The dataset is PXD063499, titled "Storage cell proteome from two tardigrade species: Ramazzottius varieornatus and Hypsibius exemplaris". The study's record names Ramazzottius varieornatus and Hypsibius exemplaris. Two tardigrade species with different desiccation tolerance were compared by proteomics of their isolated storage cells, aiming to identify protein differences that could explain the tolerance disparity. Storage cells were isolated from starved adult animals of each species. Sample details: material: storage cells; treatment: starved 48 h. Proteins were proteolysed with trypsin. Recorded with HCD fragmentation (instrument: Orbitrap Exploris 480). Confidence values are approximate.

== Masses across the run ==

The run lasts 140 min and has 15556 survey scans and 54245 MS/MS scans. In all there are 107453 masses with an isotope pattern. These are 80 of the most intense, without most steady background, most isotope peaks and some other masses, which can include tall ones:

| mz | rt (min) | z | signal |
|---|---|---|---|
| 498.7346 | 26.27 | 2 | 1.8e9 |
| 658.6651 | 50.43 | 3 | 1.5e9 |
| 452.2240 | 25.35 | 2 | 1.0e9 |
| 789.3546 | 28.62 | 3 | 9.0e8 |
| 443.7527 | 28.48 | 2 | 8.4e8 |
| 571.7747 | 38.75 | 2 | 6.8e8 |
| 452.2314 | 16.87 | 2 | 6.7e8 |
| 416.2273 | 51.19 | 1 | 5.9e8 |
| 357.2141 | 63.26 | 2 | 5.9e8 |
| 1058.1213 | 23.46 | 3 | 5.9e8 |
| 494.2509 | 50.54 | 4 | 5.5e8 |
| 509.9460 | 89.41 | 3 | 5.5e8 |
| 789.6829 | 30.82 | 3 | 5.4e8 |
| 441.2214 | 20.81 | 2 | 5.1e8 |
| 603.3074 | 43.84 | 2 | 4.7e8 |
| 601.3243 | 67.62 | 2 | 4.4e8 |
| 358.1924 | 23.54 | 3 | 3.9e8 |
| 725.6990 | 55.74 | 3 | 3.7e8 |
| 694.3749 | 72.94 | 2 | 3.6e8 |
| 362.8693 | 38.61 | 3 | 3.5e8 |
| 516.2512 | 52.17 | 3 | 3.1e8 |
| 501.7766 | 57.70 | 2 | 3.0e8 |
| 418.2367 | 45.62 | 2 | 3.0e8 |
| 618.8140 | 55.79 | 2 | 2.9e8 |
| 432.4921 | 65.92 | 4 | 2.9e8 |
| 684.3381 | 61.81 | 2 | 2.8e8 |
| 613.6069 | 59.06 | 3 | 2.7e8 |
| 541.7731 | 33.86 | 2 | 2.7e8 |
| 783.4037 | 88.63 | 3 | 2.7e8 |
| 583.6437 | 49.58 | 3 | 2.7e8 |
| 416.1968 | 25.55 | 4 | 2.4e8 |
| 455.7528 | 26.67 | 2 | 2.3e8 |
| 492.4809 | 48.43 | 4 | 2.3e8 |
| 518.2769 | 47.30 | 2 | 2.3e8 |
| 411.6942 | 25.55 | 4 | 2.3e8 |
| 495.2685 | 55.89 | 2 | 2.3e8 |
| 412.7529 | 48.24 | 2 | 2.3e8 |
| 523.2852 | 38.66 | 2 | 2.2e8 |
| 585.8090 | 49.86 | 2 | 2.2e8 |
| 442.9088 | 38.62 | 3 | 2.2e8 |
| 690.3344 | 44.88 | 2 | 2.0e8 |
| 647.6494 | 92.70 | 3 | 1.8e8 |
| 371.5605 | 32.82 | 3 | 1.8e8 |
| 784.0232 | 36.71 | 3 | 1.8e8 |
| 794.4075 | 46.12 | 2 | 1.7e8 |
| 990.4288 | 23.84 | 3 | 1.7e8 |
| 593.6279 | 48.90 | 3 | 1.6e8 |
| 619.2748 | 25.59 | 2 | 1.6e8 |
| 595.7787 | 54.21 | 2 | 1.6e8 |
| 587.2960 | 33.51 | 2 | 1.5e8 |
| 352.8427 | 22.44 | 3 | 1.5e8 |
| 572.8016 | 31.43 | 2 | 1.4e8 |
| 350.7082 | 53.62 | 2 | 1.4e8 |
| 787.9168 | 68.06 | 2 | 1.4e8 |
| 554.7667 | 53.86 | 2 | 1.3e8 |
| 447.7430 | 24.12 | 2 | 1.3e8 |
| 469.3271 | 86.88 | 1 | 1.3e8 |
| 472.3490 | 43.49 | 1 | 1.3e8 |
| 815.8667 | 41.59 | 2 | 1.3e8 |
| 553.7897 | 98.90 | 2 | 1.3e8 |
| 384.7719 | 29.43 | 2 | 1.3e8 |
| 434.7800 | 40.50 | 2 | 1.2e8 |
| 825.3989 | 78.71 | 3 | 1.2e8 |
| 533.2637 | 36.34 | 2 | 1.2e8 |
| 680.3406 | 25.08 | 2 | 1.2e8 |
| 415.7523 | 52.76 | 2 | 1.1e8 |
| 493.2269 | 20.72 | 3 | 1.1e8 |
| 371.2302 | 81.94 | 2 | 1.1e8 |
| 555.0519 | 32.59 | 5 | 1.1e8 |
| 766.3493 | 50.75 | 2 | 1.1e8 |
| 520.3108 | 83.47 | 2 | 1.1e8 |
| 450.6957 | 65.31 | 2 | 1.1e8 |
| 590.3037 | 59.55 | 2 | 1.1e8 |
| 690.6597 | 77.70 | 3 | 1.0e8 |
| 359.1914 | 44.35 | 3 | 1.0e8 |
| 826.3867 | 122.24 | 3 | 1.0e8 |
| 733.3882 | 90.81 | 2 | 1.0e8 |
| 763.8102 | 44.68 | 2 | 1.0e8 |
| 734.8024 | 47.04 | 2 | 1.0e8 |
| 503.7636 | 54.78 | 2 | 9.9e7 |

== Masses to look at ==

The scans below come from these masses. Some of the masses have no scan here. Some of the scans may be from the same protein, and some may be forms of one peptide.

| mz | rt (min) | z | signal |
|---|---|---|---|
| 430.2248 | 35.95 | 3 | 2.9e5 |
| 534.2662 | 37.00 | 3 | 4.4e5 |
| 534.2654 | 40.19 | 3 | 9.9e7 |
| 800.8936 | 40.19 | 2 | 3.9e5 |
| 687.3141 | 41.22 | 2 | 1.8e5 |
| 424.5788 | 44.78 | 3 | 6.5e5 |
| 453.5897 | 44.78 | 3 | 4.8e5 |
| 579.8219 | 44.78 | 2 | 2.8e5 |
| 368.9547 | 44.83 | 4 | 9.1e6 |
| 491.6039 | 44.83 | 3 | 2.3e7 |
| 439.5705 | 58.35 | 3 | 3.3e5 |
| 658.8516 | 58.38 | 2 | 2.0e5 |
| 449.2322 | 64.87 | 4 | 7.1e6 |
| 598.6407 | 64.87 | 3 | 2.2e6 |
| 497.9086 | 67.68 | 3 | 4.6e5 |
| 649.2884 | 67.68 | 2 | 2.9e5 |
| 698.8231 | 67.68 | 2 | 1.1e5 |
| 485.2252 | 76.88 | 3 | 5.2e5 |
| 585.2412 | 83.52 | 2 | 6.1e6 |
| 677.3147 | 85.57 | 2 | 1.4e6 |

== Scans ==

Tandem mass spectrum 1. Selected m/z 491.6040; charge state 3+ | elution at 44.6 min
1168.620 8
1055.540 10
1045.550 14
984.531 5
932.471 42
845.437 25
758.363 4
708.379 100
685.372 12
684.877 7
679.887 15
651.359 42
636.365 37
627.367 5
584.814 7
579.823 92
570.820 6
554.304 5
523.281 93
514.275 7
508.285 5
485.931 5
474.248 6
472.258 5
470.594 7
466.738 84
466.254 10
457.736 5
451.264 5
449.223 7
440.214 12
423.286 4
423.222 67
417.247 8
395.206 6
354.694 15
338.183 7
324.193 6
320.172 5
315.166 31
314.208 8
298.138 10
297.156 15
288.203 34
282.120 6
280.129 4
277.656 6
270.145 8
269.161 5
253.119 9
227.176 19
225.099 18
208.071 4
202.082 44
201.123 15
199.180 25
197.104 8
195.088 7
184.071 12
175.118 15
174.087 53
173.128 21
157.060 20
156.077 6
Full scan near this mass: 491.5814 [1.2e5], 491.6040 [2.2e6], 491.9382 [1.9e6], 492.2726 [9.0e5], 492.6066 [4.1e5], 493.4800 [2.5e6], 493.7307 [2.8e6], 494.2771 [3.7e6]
Peak labels: 175.118 [y1], 288.203 [y2], 417.247 [y3], 554.304 [y4], 277.656 [y4^2], 651.359 [y5], 708.379 [y6], 354.694 [y6^2], 845.437 [y7], 423.222 [y7^2], 932.471 [y8], 466.738 [y8^2], 1045.550 [y9], 523.281 [y9^2], 579.823 [y10^2], 636.365 [y11^2], 679.887 [y12^2], 202.082 [b2], 315.166 [b3], 457.736 [y8-H2O^2], 514.275 [y9-H2O^2], 570.820 [y10-H2O^2], 184.071 [b2-H2O], 297.156 [b3-H2O], 298.138 [b3-NH3], 174.087 [a2], 485.931 [parent-NH3^3], 173.128 [SL-CO internal], 195.088 [HG internal], 197.104 [SH-CO internal], 199.180 [LL-CO internal], 201.123 [SL internal], 225.099 [SH internal], 227.176 [LL internal], 282.120 [SHG internal], 314.208 [SLL internal], 320.172 [LSH-H2O internal], 338.183 [LSH internal], 395.206 [LSHG internal], 451.264 [LLSH internal]
First choice: NSLLLSHGPHELR (confidence 99%)
Protein: Vitellogenin domain-containing protein (RvY_01091-1, A0A1D1UL60)

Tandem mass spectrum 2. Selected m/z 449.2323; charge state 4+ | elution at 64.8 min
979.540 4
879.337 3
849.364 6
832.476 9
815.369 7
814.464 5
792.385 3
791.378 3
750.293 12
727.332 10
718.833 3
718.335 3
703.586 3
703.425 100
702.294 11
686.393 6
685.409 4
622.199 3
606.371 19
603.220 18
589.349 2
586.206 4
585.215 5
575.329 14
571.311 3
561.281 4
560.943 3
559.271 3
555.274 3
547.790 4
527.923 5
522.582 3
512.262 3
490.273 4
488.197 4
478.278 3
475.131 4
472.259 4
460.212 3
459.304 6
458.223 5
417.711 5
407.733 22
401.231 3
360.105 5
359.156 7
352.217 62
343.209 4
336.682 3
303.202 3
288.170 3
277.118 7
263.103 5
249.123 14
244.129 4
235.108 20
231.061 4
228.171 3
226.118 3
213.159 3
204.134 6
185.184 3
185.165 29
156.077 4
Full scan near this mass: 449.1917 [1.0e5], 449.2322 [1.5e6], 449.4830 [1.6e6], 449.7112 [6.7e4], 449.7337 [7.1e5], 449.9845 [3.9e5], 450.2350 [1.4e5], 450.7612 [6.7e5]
Peak labels: 204.134 [y2], 303.202 [y3], 459.304 [y4], 606.371 [y5], 703.425 [y6], 352.217 [y6^2], 832.476 [y7], 979.540 [y8], 490.273 [y8^2], 547.790 [y9^2], 727.332 [y12^2], 791.378 [y13^2], 527.923 [y13^3], 560.943 [y14^3], 213.159 [b2], 571.311 [b5], 815.369 [b7], 589.349 [y5-NH3], 686.393 [y6-NH3], 814.464 [y7-H2O], 407.733 [y7-H2O^2], 718.335 [y12-H2O^2], 718.833 [y12-NH3^2], 185.165 [a2], 228.171 [VK internal], 231.061 [DD internal], 235.108 [DF-CO internal], 244.129 [KD internal], 249.123 [FE-CO internal], 263.103 [DF internal], 277.118 [FE internal], 359.156 [KDD internal], 360.105 [DDE internal], 401.231 [PFR internal], 458.223 [VKDD internal], 475.131 [DDED internal], 488.197 [KDDE internal], 561.281 [y14^3+i]
First choice: LVKDDEDFEPFRVGK (confidence 99%)
Protein: Vitellogenin domain-containing protein (RvY_01091-1, A0A1D1UL60)

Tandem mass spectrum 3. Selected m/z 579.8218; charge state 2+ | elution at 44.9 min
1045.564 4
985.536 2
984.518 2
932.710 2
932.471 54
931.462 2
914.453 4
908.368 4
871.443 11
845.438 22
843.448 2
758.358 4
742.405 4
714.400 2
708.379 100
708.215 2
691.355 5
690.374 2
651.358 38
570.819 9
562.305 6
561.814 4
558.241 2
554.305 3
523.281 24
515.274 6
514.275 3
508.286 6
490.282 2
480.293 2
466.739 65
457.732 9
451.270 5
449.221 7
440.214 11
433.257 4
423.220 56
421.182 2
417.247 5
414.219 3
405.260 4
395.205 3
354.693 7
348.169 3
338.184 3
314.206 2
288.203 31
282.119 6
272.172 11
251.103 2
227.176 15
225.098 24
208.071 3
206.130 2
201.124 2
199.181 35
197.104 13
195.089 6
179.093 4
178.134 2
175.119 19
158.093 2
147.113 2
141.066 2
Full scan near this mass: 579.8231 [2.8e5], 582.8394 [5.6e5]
Compared with scan 1, the neutral mass is about 314.16 Da lighter. Shared peaks include that scan's y6, y6^2, y7, y7^2, y8, y8^2, y9 and y9^2.
Peak labels: 175.119 [y1], 288.203 [y2], 417.247 [y3], 554.305 [y4], 651.358 [y5], 708.379 [y6], 354.693 [y6^2], 845.438 [y7], 423.220 [y7^2], 932.471 [y8], 466.739 [y8^2], 1045.564 [y9], 523.281 [y9^2], 227.176 [b2], 314.206 [b3], 451.270 [b4], 508.286 [b5], 742.405 [b7], 871.443 [b8], 984.518 [b9], 158.093 [y1-NH3], 690.374 [y6-H2O], 691.355 [y6-NH3], 414.219 [y7-H2O^2], 914.453 [y8-H2O], 457.732 [y8-H2O^2], 514.275 [y9-H2O^2], 433.257 [b4-H2O], 490.282 [b5-H2O], 199.181 [a2], 480.293 [a5], 843.448 [a8], 570.819 [parent-H2O^2], 195.089 [HG internal], 197.104 [SH-CO internal], 201.124 [LS internal], 225.098 [SH internal], 282.119 [SHG internal], 338.184 [LSH internal], 395.205 [LSHG internal], 421.182 [GPHE internal]
First choice: LLSHGPHELR (confidence 99%)
Protein: Vitellogenin domain-containing protein (RvY_01091-1, A0A1D1UL60)

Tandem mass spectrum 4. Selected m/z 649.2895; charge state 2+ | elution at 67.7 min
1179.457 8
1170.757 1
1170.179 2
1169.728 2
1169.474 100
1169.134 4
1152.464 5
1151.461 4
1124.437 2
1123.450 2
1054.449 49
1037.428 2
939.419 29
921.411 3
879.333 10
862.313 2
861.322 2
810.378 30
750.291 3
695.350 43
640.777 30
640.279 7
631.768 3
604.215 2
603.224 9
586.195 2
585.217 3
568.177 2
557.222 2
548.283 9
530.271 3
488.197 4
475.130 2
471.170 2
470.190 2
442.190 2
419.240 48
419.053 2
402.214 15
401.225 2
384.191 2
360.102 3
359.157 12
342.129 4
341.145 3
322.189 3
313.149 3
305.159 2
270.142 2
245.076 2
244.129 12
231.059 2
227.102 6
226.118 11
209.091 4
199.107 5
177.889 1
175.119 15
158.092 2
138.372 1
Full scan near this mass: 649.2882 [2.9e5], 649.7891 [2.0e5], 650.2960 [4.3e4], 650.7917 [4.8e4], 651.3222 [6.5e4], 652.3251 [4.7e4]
Peak labels: 175.119 [y1], 322.189 [y2], 419.240 [y3], 548.283 [y4], 695.350 [y5], 810.378 [y6], 939.419 [y7], 1054.449 [y8], 1169.474 [y9], 244.129 [b2], 359.157 [b3], 488.197 [b4], 603.224 [b5], 750.291 [b6], 879.333 [b7], 1123.450 [b9], 158.092 [y1-NH3], 305.159 [y2-NH3], 402.214 [y3-NH3], 530.271 [y4-H2O], 921.411 [y7-H2O], 1037.428 [y8-NH3], 1151.461 [y9-H2O], 226.118 [b2-H2O], 227.102 [b2-NH3], 341.145 [b3-H2O], 342.129 [b3-NH3], 470.190 [b4-H2O], 471.170 [b4-NH3], 585.217 [b5-H2O], 586.195 [b5-NH3], 861.322 [b7-H2O], 862.313 [b7-NH3], 640.279 [parent-H2O^2], 640.777 [parent-NH3^2], 231.059 [DD internal], 245.076 [DE internal], 360.102 [DDE internal], 475.130 [DDED internal], 1152.464 [y9-H2O+i]
First choice: KDDEDFEPFR (confidence 99%)
Protein: Vitellogenin domain-containing protein (RvY_01091-1, A0A1D1UL60)

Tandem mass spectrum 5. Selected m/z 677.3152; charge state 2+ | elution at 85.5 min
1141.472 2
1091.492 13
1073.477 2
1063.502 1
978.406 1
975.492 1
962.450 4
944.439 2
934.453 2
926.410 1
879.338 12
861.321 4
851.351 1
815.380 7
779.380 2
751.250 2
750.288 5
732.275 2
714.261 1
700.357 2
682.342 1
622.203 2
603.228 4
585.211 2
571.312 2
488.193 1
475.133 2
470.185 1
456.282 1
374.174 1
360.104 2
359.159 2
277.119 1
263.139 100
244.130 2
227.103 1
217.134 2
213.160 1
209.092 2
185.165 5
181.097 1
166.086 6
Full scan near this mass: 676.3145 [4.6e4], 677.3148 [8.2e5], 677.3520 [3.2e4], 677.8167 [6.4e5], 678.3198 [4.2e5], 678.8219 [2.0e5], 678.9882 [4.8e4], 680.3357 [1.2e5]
Relative to scan 2, this peptide measures about 440.28 Da lighter. Recurring here: that scan's b2, b5 and b7. Shifted by that mass: that scan's y5 to 166.086 (y1 here), y6 to 263.139 (y2 here).
Peak labels: 166.086 [y1], 263.139 [y2], 1141.472 [y9], 213.160 [b2], 456.282 [b4], 571.312 [b5], 700.357 [b6], 815.380 [b7], 962.450 [b8], 1091.492 [b9], 374.174 [y3-H2O], 682.342 [b6-H2O], 944.439 [b8-H2O], 1073.477 [b9-H2O], 185.165 [a2], 934.453 [a8], 1063.502 [a9], 209.092 [EP-H2O internal], 227.103 [EP internal], 244.130 [KD internal], 277.119 [FE internal], 359.159 [KDD internal], 360.104 [DDE internal], 475.133 [DDED internal]
First choice: LVKDDEDFEPF (confidence 99%)
Protein: Vitellogenin domain-containing protein (RvY_01091-1, A0A1D1UL60)

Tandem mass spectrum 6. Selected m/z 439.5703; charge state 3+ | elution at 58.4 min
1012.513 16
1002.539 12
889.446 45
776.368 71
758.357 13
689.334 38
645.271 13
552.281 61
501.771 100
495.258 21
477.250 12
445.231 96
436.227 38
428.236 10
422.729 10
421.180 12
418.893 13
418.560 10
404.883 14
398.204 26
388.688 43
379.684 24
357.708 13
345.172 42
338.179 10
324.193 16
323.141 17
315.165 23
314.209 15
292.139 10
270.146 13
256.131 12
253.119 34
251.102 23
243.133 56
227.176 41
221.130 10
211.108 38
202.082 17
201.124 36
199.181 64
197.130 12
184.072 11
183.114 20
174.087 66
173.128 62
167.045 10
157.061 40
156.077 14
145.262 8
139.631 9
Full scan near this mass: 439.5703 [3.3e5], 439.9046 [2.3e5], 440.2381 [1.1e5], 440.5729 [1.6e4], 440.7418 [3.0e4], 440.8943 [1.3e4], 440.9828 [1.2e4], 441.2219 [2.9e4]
Relative to scan 1, the neutral mass is about 156.10 Da lighter. The peaks in common include scan 1's b2 and b3. Shifted by that mass, divided by the ion's charge: scan 1's y4 to 398.204 (y3 here), y5 to 495.258 (y4 here), y6 to 552.281 (y5 here), y7 to 689.334 (y6 here), y7^2 to 345.172 (y6^2 here).
Peak labels: 398.204 [y3], 495.258 [y4], 552.281 [y5], 689.334 [y6], 345.172 [y6^2], 776.368 [y7], 388.688 [y7^2], 889.446 [y8], 445.231 [y8^2], 1002.539 [y9], 501.771 [y9^2], 202.082 [b2], 315.165 [b3], 243.133 [y2-H2O], 477.250 [y4-H2O], 758.357 [y7-H2O], 379.684 [y7-H2O^2], 436.227 [y8-H2O^2], 184.072 [b2-H2O], 174.087 [a2], 173.128 [SL-CO internal], 183.114 [SL-H2O internal], 199.181 [LL-CO internal], 201.124 [SL internal], 227.176 [LL internal], 292.139 [HGP internal], 314.209 [SLL internal], 421.180 [GPHE internal]
First choice: NSLLLSHGPHEL (confidence 99%)
Protein: Vitellogenin domain-containing protein (RvY_01091-1, A0A1D1UL60)

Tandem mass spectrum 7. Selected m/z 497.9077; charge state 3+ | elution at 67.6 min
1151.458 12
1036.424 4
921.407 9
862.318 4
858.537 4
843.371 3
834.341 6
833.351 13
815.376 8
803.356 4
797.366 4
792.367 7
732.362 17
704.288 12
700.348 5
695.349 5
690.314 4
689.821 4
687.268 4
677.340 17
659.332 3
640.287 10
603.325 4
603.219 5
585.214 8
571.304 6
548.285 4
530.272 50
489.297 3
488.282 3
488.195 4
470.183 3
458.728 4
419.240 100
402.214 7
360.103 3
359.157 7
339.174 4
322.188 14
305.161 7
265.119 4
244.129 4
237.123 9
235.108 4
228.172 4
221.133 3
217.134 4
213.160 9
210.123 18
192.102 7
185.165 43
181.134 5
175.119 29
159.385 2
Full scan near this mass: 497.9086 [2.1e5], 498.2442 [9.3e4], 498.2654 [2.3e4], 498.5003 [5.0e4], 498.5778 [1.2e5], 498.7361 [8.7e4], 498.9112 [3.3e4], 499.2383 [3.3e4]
Compared with scan 5, the neutral mass is about 138.09 Da heavier. Recurring here: scan 5's b2, b5, b6 and b7.
Peak labels: 175.119 [y1], 322.188 [y2], 419.240 [y3], 210.123 [y3^2], 530.272 [y4], 677.340 [y5], 339.174 [y5^2], 792.367 [y6], 921.407 [y7], 1036.424 [y8], 1151.458 [y9], 640.287 [y10^2], 689.821 [y11^2], 213.160 [b2], 571.304 [b5], 700.348 [b6], 815.376 [b7], 305.161 [y2-NH3], 402.214 [y3-NH3], 659.332 [y5-H2O], 797.366 [b7-H2O], 185.165 [a2], 228.172 [VK internal], 244.129 [KD internal], 359.157 [KDD internal], 360.103 [DDE internal], 488.195 [KDDE internal]
First choice: LVKDDEDFE[Dehydrated]PFR (confidence 85%)
Protein: Vitellogenin domain-containing protein (RvY_01091-1, A0A1D1UL60)

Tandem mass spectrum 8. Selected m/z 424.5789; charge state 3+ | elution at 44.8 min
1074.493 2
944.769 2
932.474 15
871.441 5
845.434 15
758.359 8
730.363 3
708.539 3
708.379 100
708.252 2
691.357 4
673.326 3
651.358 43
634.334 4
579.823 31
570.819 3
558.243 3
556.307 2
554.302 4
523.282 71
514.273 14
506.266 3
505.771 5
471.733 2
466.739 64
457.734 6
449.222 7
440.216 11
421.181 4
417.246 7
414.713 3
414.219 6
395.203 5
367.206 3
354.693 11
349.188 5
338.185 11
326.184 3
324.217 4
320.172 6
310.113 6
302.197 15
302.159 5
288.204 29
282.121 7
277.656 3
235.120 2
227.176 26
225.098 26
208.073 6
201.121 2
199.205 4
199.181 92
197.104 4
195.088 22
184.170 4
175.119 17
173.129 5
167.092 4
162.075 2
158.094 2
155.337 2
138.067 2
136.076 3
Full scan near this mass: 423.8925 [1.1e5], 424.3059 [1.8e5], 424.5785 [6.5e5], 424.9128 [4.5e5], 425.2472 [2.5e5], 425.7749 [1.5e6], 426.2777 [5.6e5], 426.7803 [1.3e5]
Against scan 3, this peptide measures about 113.09 Da heavier. The two peak together, so the shorter may have broken off the longer in the ion source. Recurring here: that scan's y4, y5, y6, y6^2, y7, y8, y8^2 and y9^2.
Peak labels: 175.119 [y1], 288.204 [y2], 417.246 [y3], 554.302 [y4], 277.656 [y4^2], 651.358 [y5], 326.184 [y5^2], 708.379 [y6], 354.693 [y6^2], 845.434 [y7], 932.474 [y8], 466.739 [y8^2], 523.282 [y9^2], 349.188 [y9^3], 579.823 [y10^2], 227.176 [b2], 158.094 [y1-NH3], 634.334 [y5-NH3], 691.357 [y6-NH3], 414.219 [y7-H2O^2], 414.713 [y7-NH3^2], 457.734 [y8-H2O^2], 514.273 [y9-H2O^2], 570.819 [y10-H2O^2], 199.181 [a2], 167.092 [HG-CO internal], 173.129 [LS-CO internal], 195.088 [HG internal], 197.104 [SH-CO internal], 201.121 [LS internal], 225.098 [SH internal], 235.120 [PH internal], 282.121 [SHG internal], 320.172 [LSH-H2O internal], 338.185 [LSH internal], 395.203 [LSHG internal], 421.181 [GPHE internal]
First choice: LLLSHGPHELR (confidence 99%)
Protein: Vitellogenin domain-containing protein (RvY_01091-1, A0A1D1UL60)

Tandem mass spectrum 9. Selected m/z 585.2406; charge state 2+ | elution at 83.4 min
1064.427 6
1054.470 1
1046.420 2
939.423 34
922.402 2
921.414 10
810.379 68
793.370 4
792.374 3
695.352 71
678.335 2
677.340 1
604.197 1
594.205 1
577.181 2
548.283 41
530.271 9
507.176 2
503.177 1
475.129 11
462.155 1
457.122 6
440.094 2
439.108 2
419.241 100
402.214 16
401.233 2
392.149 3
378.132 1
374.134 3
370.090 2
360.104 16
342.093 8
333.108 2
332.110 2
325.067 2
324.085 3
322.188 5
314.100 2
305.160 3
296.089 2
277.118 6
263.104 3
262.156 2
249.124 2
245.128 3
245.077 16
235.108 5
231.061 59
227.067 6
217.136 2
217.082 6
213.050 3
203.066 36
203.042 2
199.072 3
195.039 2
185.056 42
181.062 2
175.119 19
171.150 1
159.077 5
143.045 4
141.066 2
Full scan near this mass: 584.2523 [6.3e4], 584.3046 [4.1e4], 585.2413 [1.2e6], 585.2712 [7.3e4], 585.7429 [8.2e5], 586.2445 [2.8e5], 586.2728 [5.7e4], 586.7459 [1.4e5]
Against scan 4, the neutral mass is about 128.10 Da lighter. Shared peaks include that scan's y1, y2, y3, y4, y5, y6 and y7. Moved by the same mass: that scan's b3 to 231.061 (b2 here), b4 to 360.104 (b3 here), b5 to 475.129 (b4 here).
Peak labels: 175.119 [y1], 322.188 [y2], 419.241 [y3], 548.283 [y4], 695.352 [y5], 810.379 [y6], 939.423 [y7], 231.061 [b2], 360.104 [b3], 475.129 [b4], 305.160 [y2-NH3], 401.233 [y3-H2O], 402.214 [y3-NH3], 530.271 [y4-H2O], 677.340 [y5-H2O], 792.374 [y6-H2O], 921.414 [y7-H2O], 922.402 [y7-NH3], 213.050 [b2-H2O], 342.093 [b3-H2O], 457.122 [b4-H2O], 203.066 [a2], 332.110 [a3], 217.082 [DE-CO internal], 217.136 [PF-CO internal], 227.067 [DE-H2O internal], 235.108 [DF-CO internal], 245.077 [DE internal], 245.128 [PF internal], 249.124 [FE-CO internal], 263.104 [DF internal], 277.118 [FE internal], 374.134 [EDF-H2O internal], 392.149 [EDF internal], 507.176 [DEDF internal]
First choice: DDEDFEPFR (confidence 99%)
Protein: Vitellogenin domain-containing protein (RvY_01091-1, A0A1D1UL60)

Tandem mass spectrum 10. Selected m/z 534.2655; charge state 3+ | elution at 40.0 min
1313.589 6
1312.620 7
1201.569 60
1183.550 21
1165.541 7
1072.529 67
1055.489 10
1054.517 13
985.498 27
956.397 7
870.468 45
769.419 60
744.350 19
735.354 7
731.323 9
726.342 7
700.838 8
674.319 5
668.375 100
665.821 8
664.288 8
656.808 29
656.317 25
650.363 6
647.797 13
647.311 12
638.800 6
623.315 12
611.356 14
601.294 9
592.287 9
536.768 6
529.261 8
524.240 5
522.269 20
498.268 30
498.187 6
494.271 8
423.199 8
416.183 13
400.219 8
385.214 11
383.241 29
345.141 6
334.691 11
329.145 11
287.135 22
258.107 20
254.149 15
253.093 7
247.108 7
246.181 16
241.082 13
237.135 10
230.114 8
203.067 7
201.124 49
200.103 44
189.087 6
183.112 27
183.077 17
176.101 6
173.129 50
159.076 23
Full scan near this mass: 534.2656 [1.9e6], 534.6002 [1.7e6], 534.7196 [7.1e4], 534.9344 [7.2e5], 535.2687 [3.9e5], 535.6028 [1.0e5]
Peak labels: 246.181 [y2], 383.241 [y3], 498.268 [y4], 611.356 [y5], 668.375 [y6], 334.691 [y6^2], 769.419 [y7], 385.214 [y7^2], 870.468 [y8], 985.498 [y9], 1072.529 [y10], 536.768 [y10^2], 1201.569 [y11], 601.294 [y11^2], 700.838 [y13^2], 744.350 [y14^2], 201.124 [b2], 400.219 [b4], 529.261 [b5], 731.323 [b7], 650.363 [y6-H2O], 1054.517 [y10-H2O], 1183.550 [y11-H2O], 592.287 [y11-H2O^2], 656.317 [y12-H2O^2], 656.808 [y12-NH3^2], 735.354 [y14-H2O^2], 183.112 [b2-H2O], 254.149 [b3-H2O], 173.129 [a2], 159.076 [SA internal], 200.103 [AQ internal], 203.067 [SD internal], 230.114 [QE-CO internal], 237.135 [HV internal], 253.093 [DH internal], 258.107 [QE internal], 287.135 [SAQ internal], 329.145 [AQE internal], 345.141 [QES internal], 423.199 [GLDH internal]
First choice: ISAQESDTTGLDHVK (confidence 99%)
Protein: Vitellogenin domain-containing protein (RvY_01091-1, A0A1D1UL60)

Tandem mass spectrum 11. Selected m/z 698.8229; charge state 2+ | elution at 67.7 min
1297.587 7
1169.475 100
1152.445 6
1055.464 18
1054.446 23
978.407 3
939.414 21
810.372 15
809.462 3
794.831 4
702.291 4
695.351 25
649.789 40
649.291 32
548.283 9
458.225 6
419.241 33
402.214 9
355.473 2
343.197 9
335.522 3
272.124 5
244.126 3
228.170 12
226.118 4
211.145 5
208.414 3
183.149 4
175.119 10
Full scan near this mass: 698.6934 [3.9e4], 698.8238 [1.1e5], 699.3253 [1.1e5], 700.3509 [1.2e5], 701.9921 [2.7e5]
Against scan 4, this peptide measures about 99.07 Da heavier. The two peak together, so the shorter may have broken off the longer in the ion source. Shared peaks include that scan's y1, y3, y4, y5, y6, y7, y8 and y9. Shifted by that mass: scan 4's b2 to 343.197 (b3 here), b3 to 458.225 (b4 here), b5 to 702.291 (b6 here), b7 to 978.407 (b8 here).
Peak labels: 175.119 [y1], 419.241 [y3], 548.283 [y4], 695.351 [y5], 810.372 [y6], 939.414 [y7], 1054.446 [y8], 1169.475 [y9], 1297.587 [y10], 649.291 [y10^2], 228.170 [b2], 343.197 [b3], 458.225 [b4], 702.291 [b6], 978.407 [b8], 402.214 [y3-NH3], 1152.445 [y9-NH3], 211.145 [b2-NH3], 649.789 [y10^2+i]
First choice: VKDDEDFEPFR (confidence 99%)
Protein: Vitellogenin domain-containing protein (RvY_01091-1, A0A1D1UL60)

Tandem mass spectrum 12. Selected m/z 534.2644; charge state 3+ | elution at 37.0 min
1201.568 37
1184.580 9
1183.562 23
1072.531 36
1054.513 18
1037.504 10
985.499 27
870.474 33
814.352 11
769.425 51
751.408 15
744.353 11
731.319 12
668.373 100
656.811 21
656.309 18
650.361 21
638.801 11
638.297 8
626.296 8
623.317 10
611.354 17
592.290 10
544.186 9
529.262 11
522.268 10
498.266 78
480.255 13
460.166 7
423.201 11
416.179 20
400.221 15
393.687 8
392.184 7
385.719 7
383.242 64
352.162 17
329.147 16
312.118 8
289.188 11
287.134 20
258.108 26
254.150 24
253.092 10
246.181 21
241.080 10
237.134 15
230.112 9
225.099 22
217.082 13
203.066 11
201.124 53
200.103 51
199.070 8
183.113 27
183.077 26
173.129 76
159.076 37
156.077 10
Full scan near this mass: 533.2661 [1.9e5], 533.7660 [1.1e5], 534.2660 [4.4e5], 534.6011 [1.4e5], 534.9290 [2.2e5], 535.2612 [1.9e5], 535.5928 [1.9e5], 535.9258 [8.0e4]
The same precursor as scan 10, but 3 min earlier. Recurring here: scan 10's y5, y6, y7, y8, y9, y10, y11 and y14^2.
Peak labels: 246.181 [y2], 383.242 [y3], 498.266 [y4], 611.354 [y5], 668.373 [y6], 769.425 [y7], 870.474 [y8], 985.499 [y9], 1072.531 [y10], 1201.568 [y11], 744.353 [y14^2], 201.124 [b2], 400.221 [b4], 529.262 [b5], 731.319 [b7], 480.255 [y4-H2O], 650.361 [y6-H2O], 751.408 [y7-H2O], 1054.513 [y10-H2O], 1183.562 [y11-H2O], 592.290 [y11-H2O^2], 656.309 [y12-H2O^2], 656.811 [y12-NH3^2], 183.113 [b2-H2O], 254.150 [b3-H2O], 814.352 [b8-H2O], 173.129 [a2], 159.076 [SA internal], 199.070 [ES-H2O internal], 200.103 [AQ internal], 203.066 [SD internal], 217.082 [ES internal], 225.099 [DH-CO internal], 230.112 [QE-CO internal], 237.134 [HV internal], 253.092 [DH internal], 258.108 [QE internal], 287.134 [SAQ internal], 329.147 [AQE internal], 352.162 [DHV internal], 416.179 [SAQE internal], 423.201 [GLDH internal], 460.166 [QESD internal]
First choice: ISAQESDTTGLDHVK (confidence 99%)
Protein: Vitellogenin domain-containing protein (RvY_01091-1, A0A1D1UL60)

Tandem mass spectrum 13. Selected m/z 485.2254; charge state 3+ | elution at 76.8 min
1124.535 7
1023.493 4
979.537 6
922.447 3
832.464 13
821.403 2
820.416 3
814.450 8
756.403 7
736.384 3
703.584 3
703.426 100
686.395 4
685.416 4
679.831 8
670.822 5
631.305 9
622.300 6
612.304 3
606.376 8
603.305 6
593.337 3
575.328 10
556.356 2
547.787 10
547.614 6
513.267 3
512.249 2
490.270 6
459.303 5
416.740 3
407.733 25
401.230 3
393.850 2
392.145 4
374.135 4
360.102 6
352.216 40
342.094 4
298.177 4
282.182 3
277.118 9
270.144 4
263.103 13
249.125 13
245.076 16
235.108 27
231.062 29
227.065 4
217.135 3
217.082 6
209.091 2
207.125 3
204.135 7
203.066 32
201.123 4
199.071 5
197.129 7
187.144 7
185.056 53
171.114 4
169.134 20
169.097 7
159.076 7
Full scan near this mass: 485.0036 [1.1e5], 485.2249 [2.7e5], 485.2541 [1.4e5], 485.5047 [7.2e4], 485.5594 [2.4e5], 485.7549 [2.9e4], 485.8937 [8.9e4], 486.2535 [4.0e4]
Compared with scan 9, the neutral mass is about 284.19 Da heavier. Shared peaks include scan 9's b2 and b3. Shifted by that mass: that scan's y1 to 459.303 (y4 here), y2 to 606.376 (y5 here), y3 to 703.426 (y6 here), y4 to 832.464 (y7 here), y5 to 979.537 (y8 here).
Peak labels: 204.135 [y2], 459.303 [y4], 606.376 [y5], 703.426 [y6], 352.216 [y6^2], 832.464 [y7], 416.740 [y7^2], 979.537 [y8], 490.270 [y8^2], 547.787 [y9^2], 612.304 [y10^2], 231.062 [b2], 360.102 [b3], 686.395 [y6-NH3], 814.450 [y7-H2O], 407.733 [y7-H2O^2], 603.305 [y10-H2O^2], 342.094 [b3-H2O], 203.066 [a2], 217.082 [DE-CO internal], 227.065 [DE-H2O internal], 235.108 [DF-CO internal], 245.076 [DE internal], 249.125 [FE-CO internal], 263.103 [DF internal], 277.118 [FE internal], 374.135 [EDF-H2O internal], 392.145 [EDF internal], 401.230 [PFR internal]
First choice: DDEDFEPFRVGK (confidence 99%)
Protein: Vitellogenin domain-containing protein (RvY_01091-1, A0A1D1UL60)

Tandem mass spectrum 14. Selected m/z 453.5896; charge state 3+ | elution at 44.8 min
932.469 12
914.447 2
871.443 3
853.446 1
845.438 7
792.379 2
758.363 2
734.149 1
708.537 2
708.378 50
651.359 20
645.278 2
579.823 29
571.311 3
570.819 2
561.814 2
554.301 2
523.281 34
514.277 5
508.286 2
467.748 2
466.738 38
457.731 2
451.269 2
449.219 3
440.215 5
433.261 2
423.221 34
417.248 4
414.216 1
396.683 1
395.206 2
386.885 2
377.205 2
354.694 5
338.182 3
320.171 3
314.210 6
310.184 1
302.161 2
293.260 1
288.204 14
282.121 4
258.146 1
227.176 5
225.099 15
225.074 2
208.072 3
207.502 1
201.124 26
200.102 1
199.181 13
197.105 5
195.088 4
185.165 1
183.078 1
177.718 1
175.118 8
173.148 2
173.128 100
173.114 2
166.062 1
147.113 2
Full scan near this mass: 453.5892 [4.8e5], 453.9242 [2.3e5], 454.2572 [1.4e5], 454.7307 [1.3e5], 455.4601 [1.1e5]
Relative to scan 8, the neutral mass is about 87.03 Da heavier. The two peak together, so the shorter may have broken off the longer in the ion source. The peaks in common include scan 8's y5, y6, y6^2, y7, y8, y8^2, y9^2 and y10^2. Shifted by that mass: that scan's b2 to 314.210 (b3 here).
Peak labels: 175.118 [y1], 288.204 [y2], 417.248 [y3], 554.301 [y4], 651.359 [y5], 708.378 [y6], 354.694 [y6^2], 845.438 [y7], 423.221 [y7^2], 932.469 [y8], 466.738 [y8^2], 523.281 [y9^2], 579.823 [y10^2], 386.885 [y10^3], 201.124 [b2], 314.210 [b3], 414.216 [y7-H2O^2], 457.731 [y8-H2O^2], 514.277 [y9-H2O^2], 570.819 [y10-H2O^2], 571.311 [y10-NH3^2], 173.128 [a2], 195.088 [HG internal], 197.105 [SH-CO internal], 199.181 [LL-CO internal], 225.099 [SH internal], 227.176 [LL internal], 282.121 [SHG internal], 320.171 [LSH-H2O internal], 338.182 [LSH internal], 395.206 [LSHG internal], 451.269 [LLSH internal]
First choice: SLLLSHGPHELR (confidence 99%)
Protein: Vitellogenin domain-containing protein (RvY_01091-1, A0A1D1UL60)

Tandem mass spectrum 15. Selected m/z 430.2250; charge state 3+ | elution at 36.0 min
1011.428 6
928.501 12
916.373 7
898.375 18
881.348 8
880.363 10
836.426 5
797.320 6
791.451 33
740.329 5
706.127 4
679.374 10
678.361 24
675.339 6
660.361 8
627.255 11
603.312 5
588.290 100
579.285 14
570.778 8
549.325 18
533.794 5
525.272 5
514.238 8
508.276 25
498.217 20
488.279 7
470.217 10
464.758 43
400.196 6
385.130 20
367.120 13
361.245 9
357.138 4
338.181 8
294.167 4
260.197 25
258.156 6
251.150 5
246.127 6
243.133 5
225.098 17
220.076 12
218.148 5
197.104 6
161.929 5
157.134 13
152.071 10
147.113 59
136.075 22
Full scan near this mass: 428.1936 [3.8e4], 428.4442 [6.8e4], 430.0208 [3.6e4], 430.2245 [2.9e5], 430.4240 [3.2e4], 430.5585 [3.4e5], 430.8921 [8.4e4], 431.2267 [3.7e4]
Peak labels: 147.113 [y1], 260.197 [y2], 361.245 [y3], 549.325 [y5], 678.361 [y6], 791.451 [y7], 464.758 [y8^2], 508.276 [y9^2], 588.290 [y10^2], 498.217 [b4], 660.361 [y6-H2O], 579.285 [y10-H2O^2], 246.127 [a2], 470.217 [a4], 197.104 [SH-CO internal], 225.098 [SH internal], 243.133 [LE internal], 251.150 [HL internal], 338.181 [SHL internal], 367.120 [C[Carbamidomethyl]SH-H2O internal], 385.130 [C[Carbamidomethyl]SH internal]
First choice: IC[Carbamidomethyl]SHLETSTLK (confidence 99%)
Protein: Vitellogenin domain-containing protein (RvY_01091-1, A0A1D1UL60)

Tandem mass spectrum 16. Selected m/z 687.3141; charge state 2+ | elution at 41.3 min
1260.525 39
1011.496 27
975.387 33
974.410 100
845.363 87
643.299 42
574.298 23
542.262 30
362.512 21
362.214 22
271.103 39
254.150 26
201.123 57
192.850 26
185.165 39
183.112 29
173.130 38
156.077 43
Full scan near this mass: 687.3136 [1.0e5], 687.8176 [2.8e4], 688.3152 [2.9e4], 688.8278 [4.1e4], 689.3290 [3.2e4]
Against scan 12, the neutral mass is about 227.16 Da lighter. The peaks in common include scan 12's b2. Moved by the same mass: that scan's y4 to 271.103 (y2 here), y7 to 542.262 (y5 here), y10 to 845.363 (y8 here), y11 to 974.410 (y9 here).
Peak labels: 156.077 [y1], 271.103 [y2], 542.262 [y5], 643.299 [y6], 845.363 [y8], 974.410 [y9], 1260.525 [y12], 201.123 [b2], 183.112 [b2-H2O], 254.150 [b3-H2O], 173.130 [a2]
First choice: ISAQESDTTGLDH (confidence 99%)
Protein: Vitellogenin domain-containing protein (RvY_01091-1, A0A1D1UL60)

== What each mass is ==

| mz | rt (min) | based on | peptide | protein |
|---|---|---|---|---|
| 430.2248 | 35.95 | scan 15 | IC[Carbamidomethyl]SHLETSTLK | Vitellogenin domain-containing protein (A0A1D1UL60) |
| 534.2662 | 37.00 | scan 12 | ISAQESDTTGLDHVK | Vitellogenin domain-containing protein (A0A1D1UL60) |
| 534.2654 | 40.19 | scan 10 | ISAQESDTTGLDHVK | Vitellogenin domain-containing protein (A0A1D1UL60) |
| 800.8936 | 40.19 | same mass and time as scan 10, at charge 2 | ISAQESDTTGLDHVK | Vitellogenin domain-containing protein (A0A1D1UL60) |
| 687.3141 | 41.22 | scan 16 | ISAQESDTTGLDH | Vitellogenin domain-containing protein (A0A1D1UL60) |
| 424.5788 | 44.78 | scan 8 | LLLSHGPHELR | Vitellogenin domain-containing protein (A0A1D1UL60) |
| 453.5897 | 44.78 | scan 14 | SLLLSHGPHELR | Vitellogenin domain-containing protein (A0A1D1UL60) |
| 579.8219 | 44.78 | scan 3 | LLSHGPHELR | Vitellogenin domain-containing protein (A0A1D1UL60) |
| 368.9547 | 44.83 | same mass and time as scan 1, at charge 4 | NSLLLSHGPHELR | Vitellogenin domain-containing protein (A0A1D1UL60) |
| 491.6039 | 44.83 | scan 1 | NSLLLSHGPHELR | Vitellogenin domain-containing protein (A0A1D1UL60) |
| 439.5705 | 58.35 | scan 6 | NSLLLSHGPHEL | Vitellogenin domain-containing protein (A0A1D1UL60) |
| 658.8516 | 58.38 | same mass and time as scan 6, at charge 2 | NSLLLSHGPHEL | Vitellogenin domain-containing protein (A0A1D1UL60) |
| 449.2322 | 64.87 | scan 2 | LVKDDEDFEPFRVGK | Vitellogenin domain-containing protein (A0A1D1UL60) |
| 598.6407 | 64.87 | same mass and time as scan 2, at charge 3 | LVKDDEDFEPFRVGK | Vitellogenin domain-containing protein (A0A1D1UL60) |
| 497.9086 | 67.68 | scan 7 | LVKDDEDFE[Dehydrated]PFR | Vitellogenin domain-containing protein (A0A1D1UL60) |
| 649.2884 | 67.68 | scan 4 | KDDEDFEPFR | Vitellogenin domain-containing protein (A0A1D1UL60) |
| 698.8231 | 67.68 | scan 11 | VKDDEDFEPFR | Vitellogenin domain-containing protein (A0A1D1UL60) |
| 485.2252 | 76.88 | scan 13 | DDEDFEPFRVGK | Vitellogenin domain-containing protein (A0A1D1UL60) |
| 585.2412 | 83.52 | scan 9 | DDEDFEPFR | Vitellogenin domain-containing protein (A0A1D1UL60) |
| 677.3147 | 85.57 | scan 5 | LVKDDEDFEPF | Vitellogenin domain-containing protein (A0A1D1UL60) |

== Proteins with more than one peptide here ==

- Scans 1, 2, 3, 4, 5, 6, 7, 8, 9, 10, 11, 12, 13, 14, 15 and 16: 15 peptides of Vitellogenin domain-containing protein (RvY_01091-1, A0A1D1UL60). These scans cover residues 1337-1351 and 1373-1411 of its 3233 residues.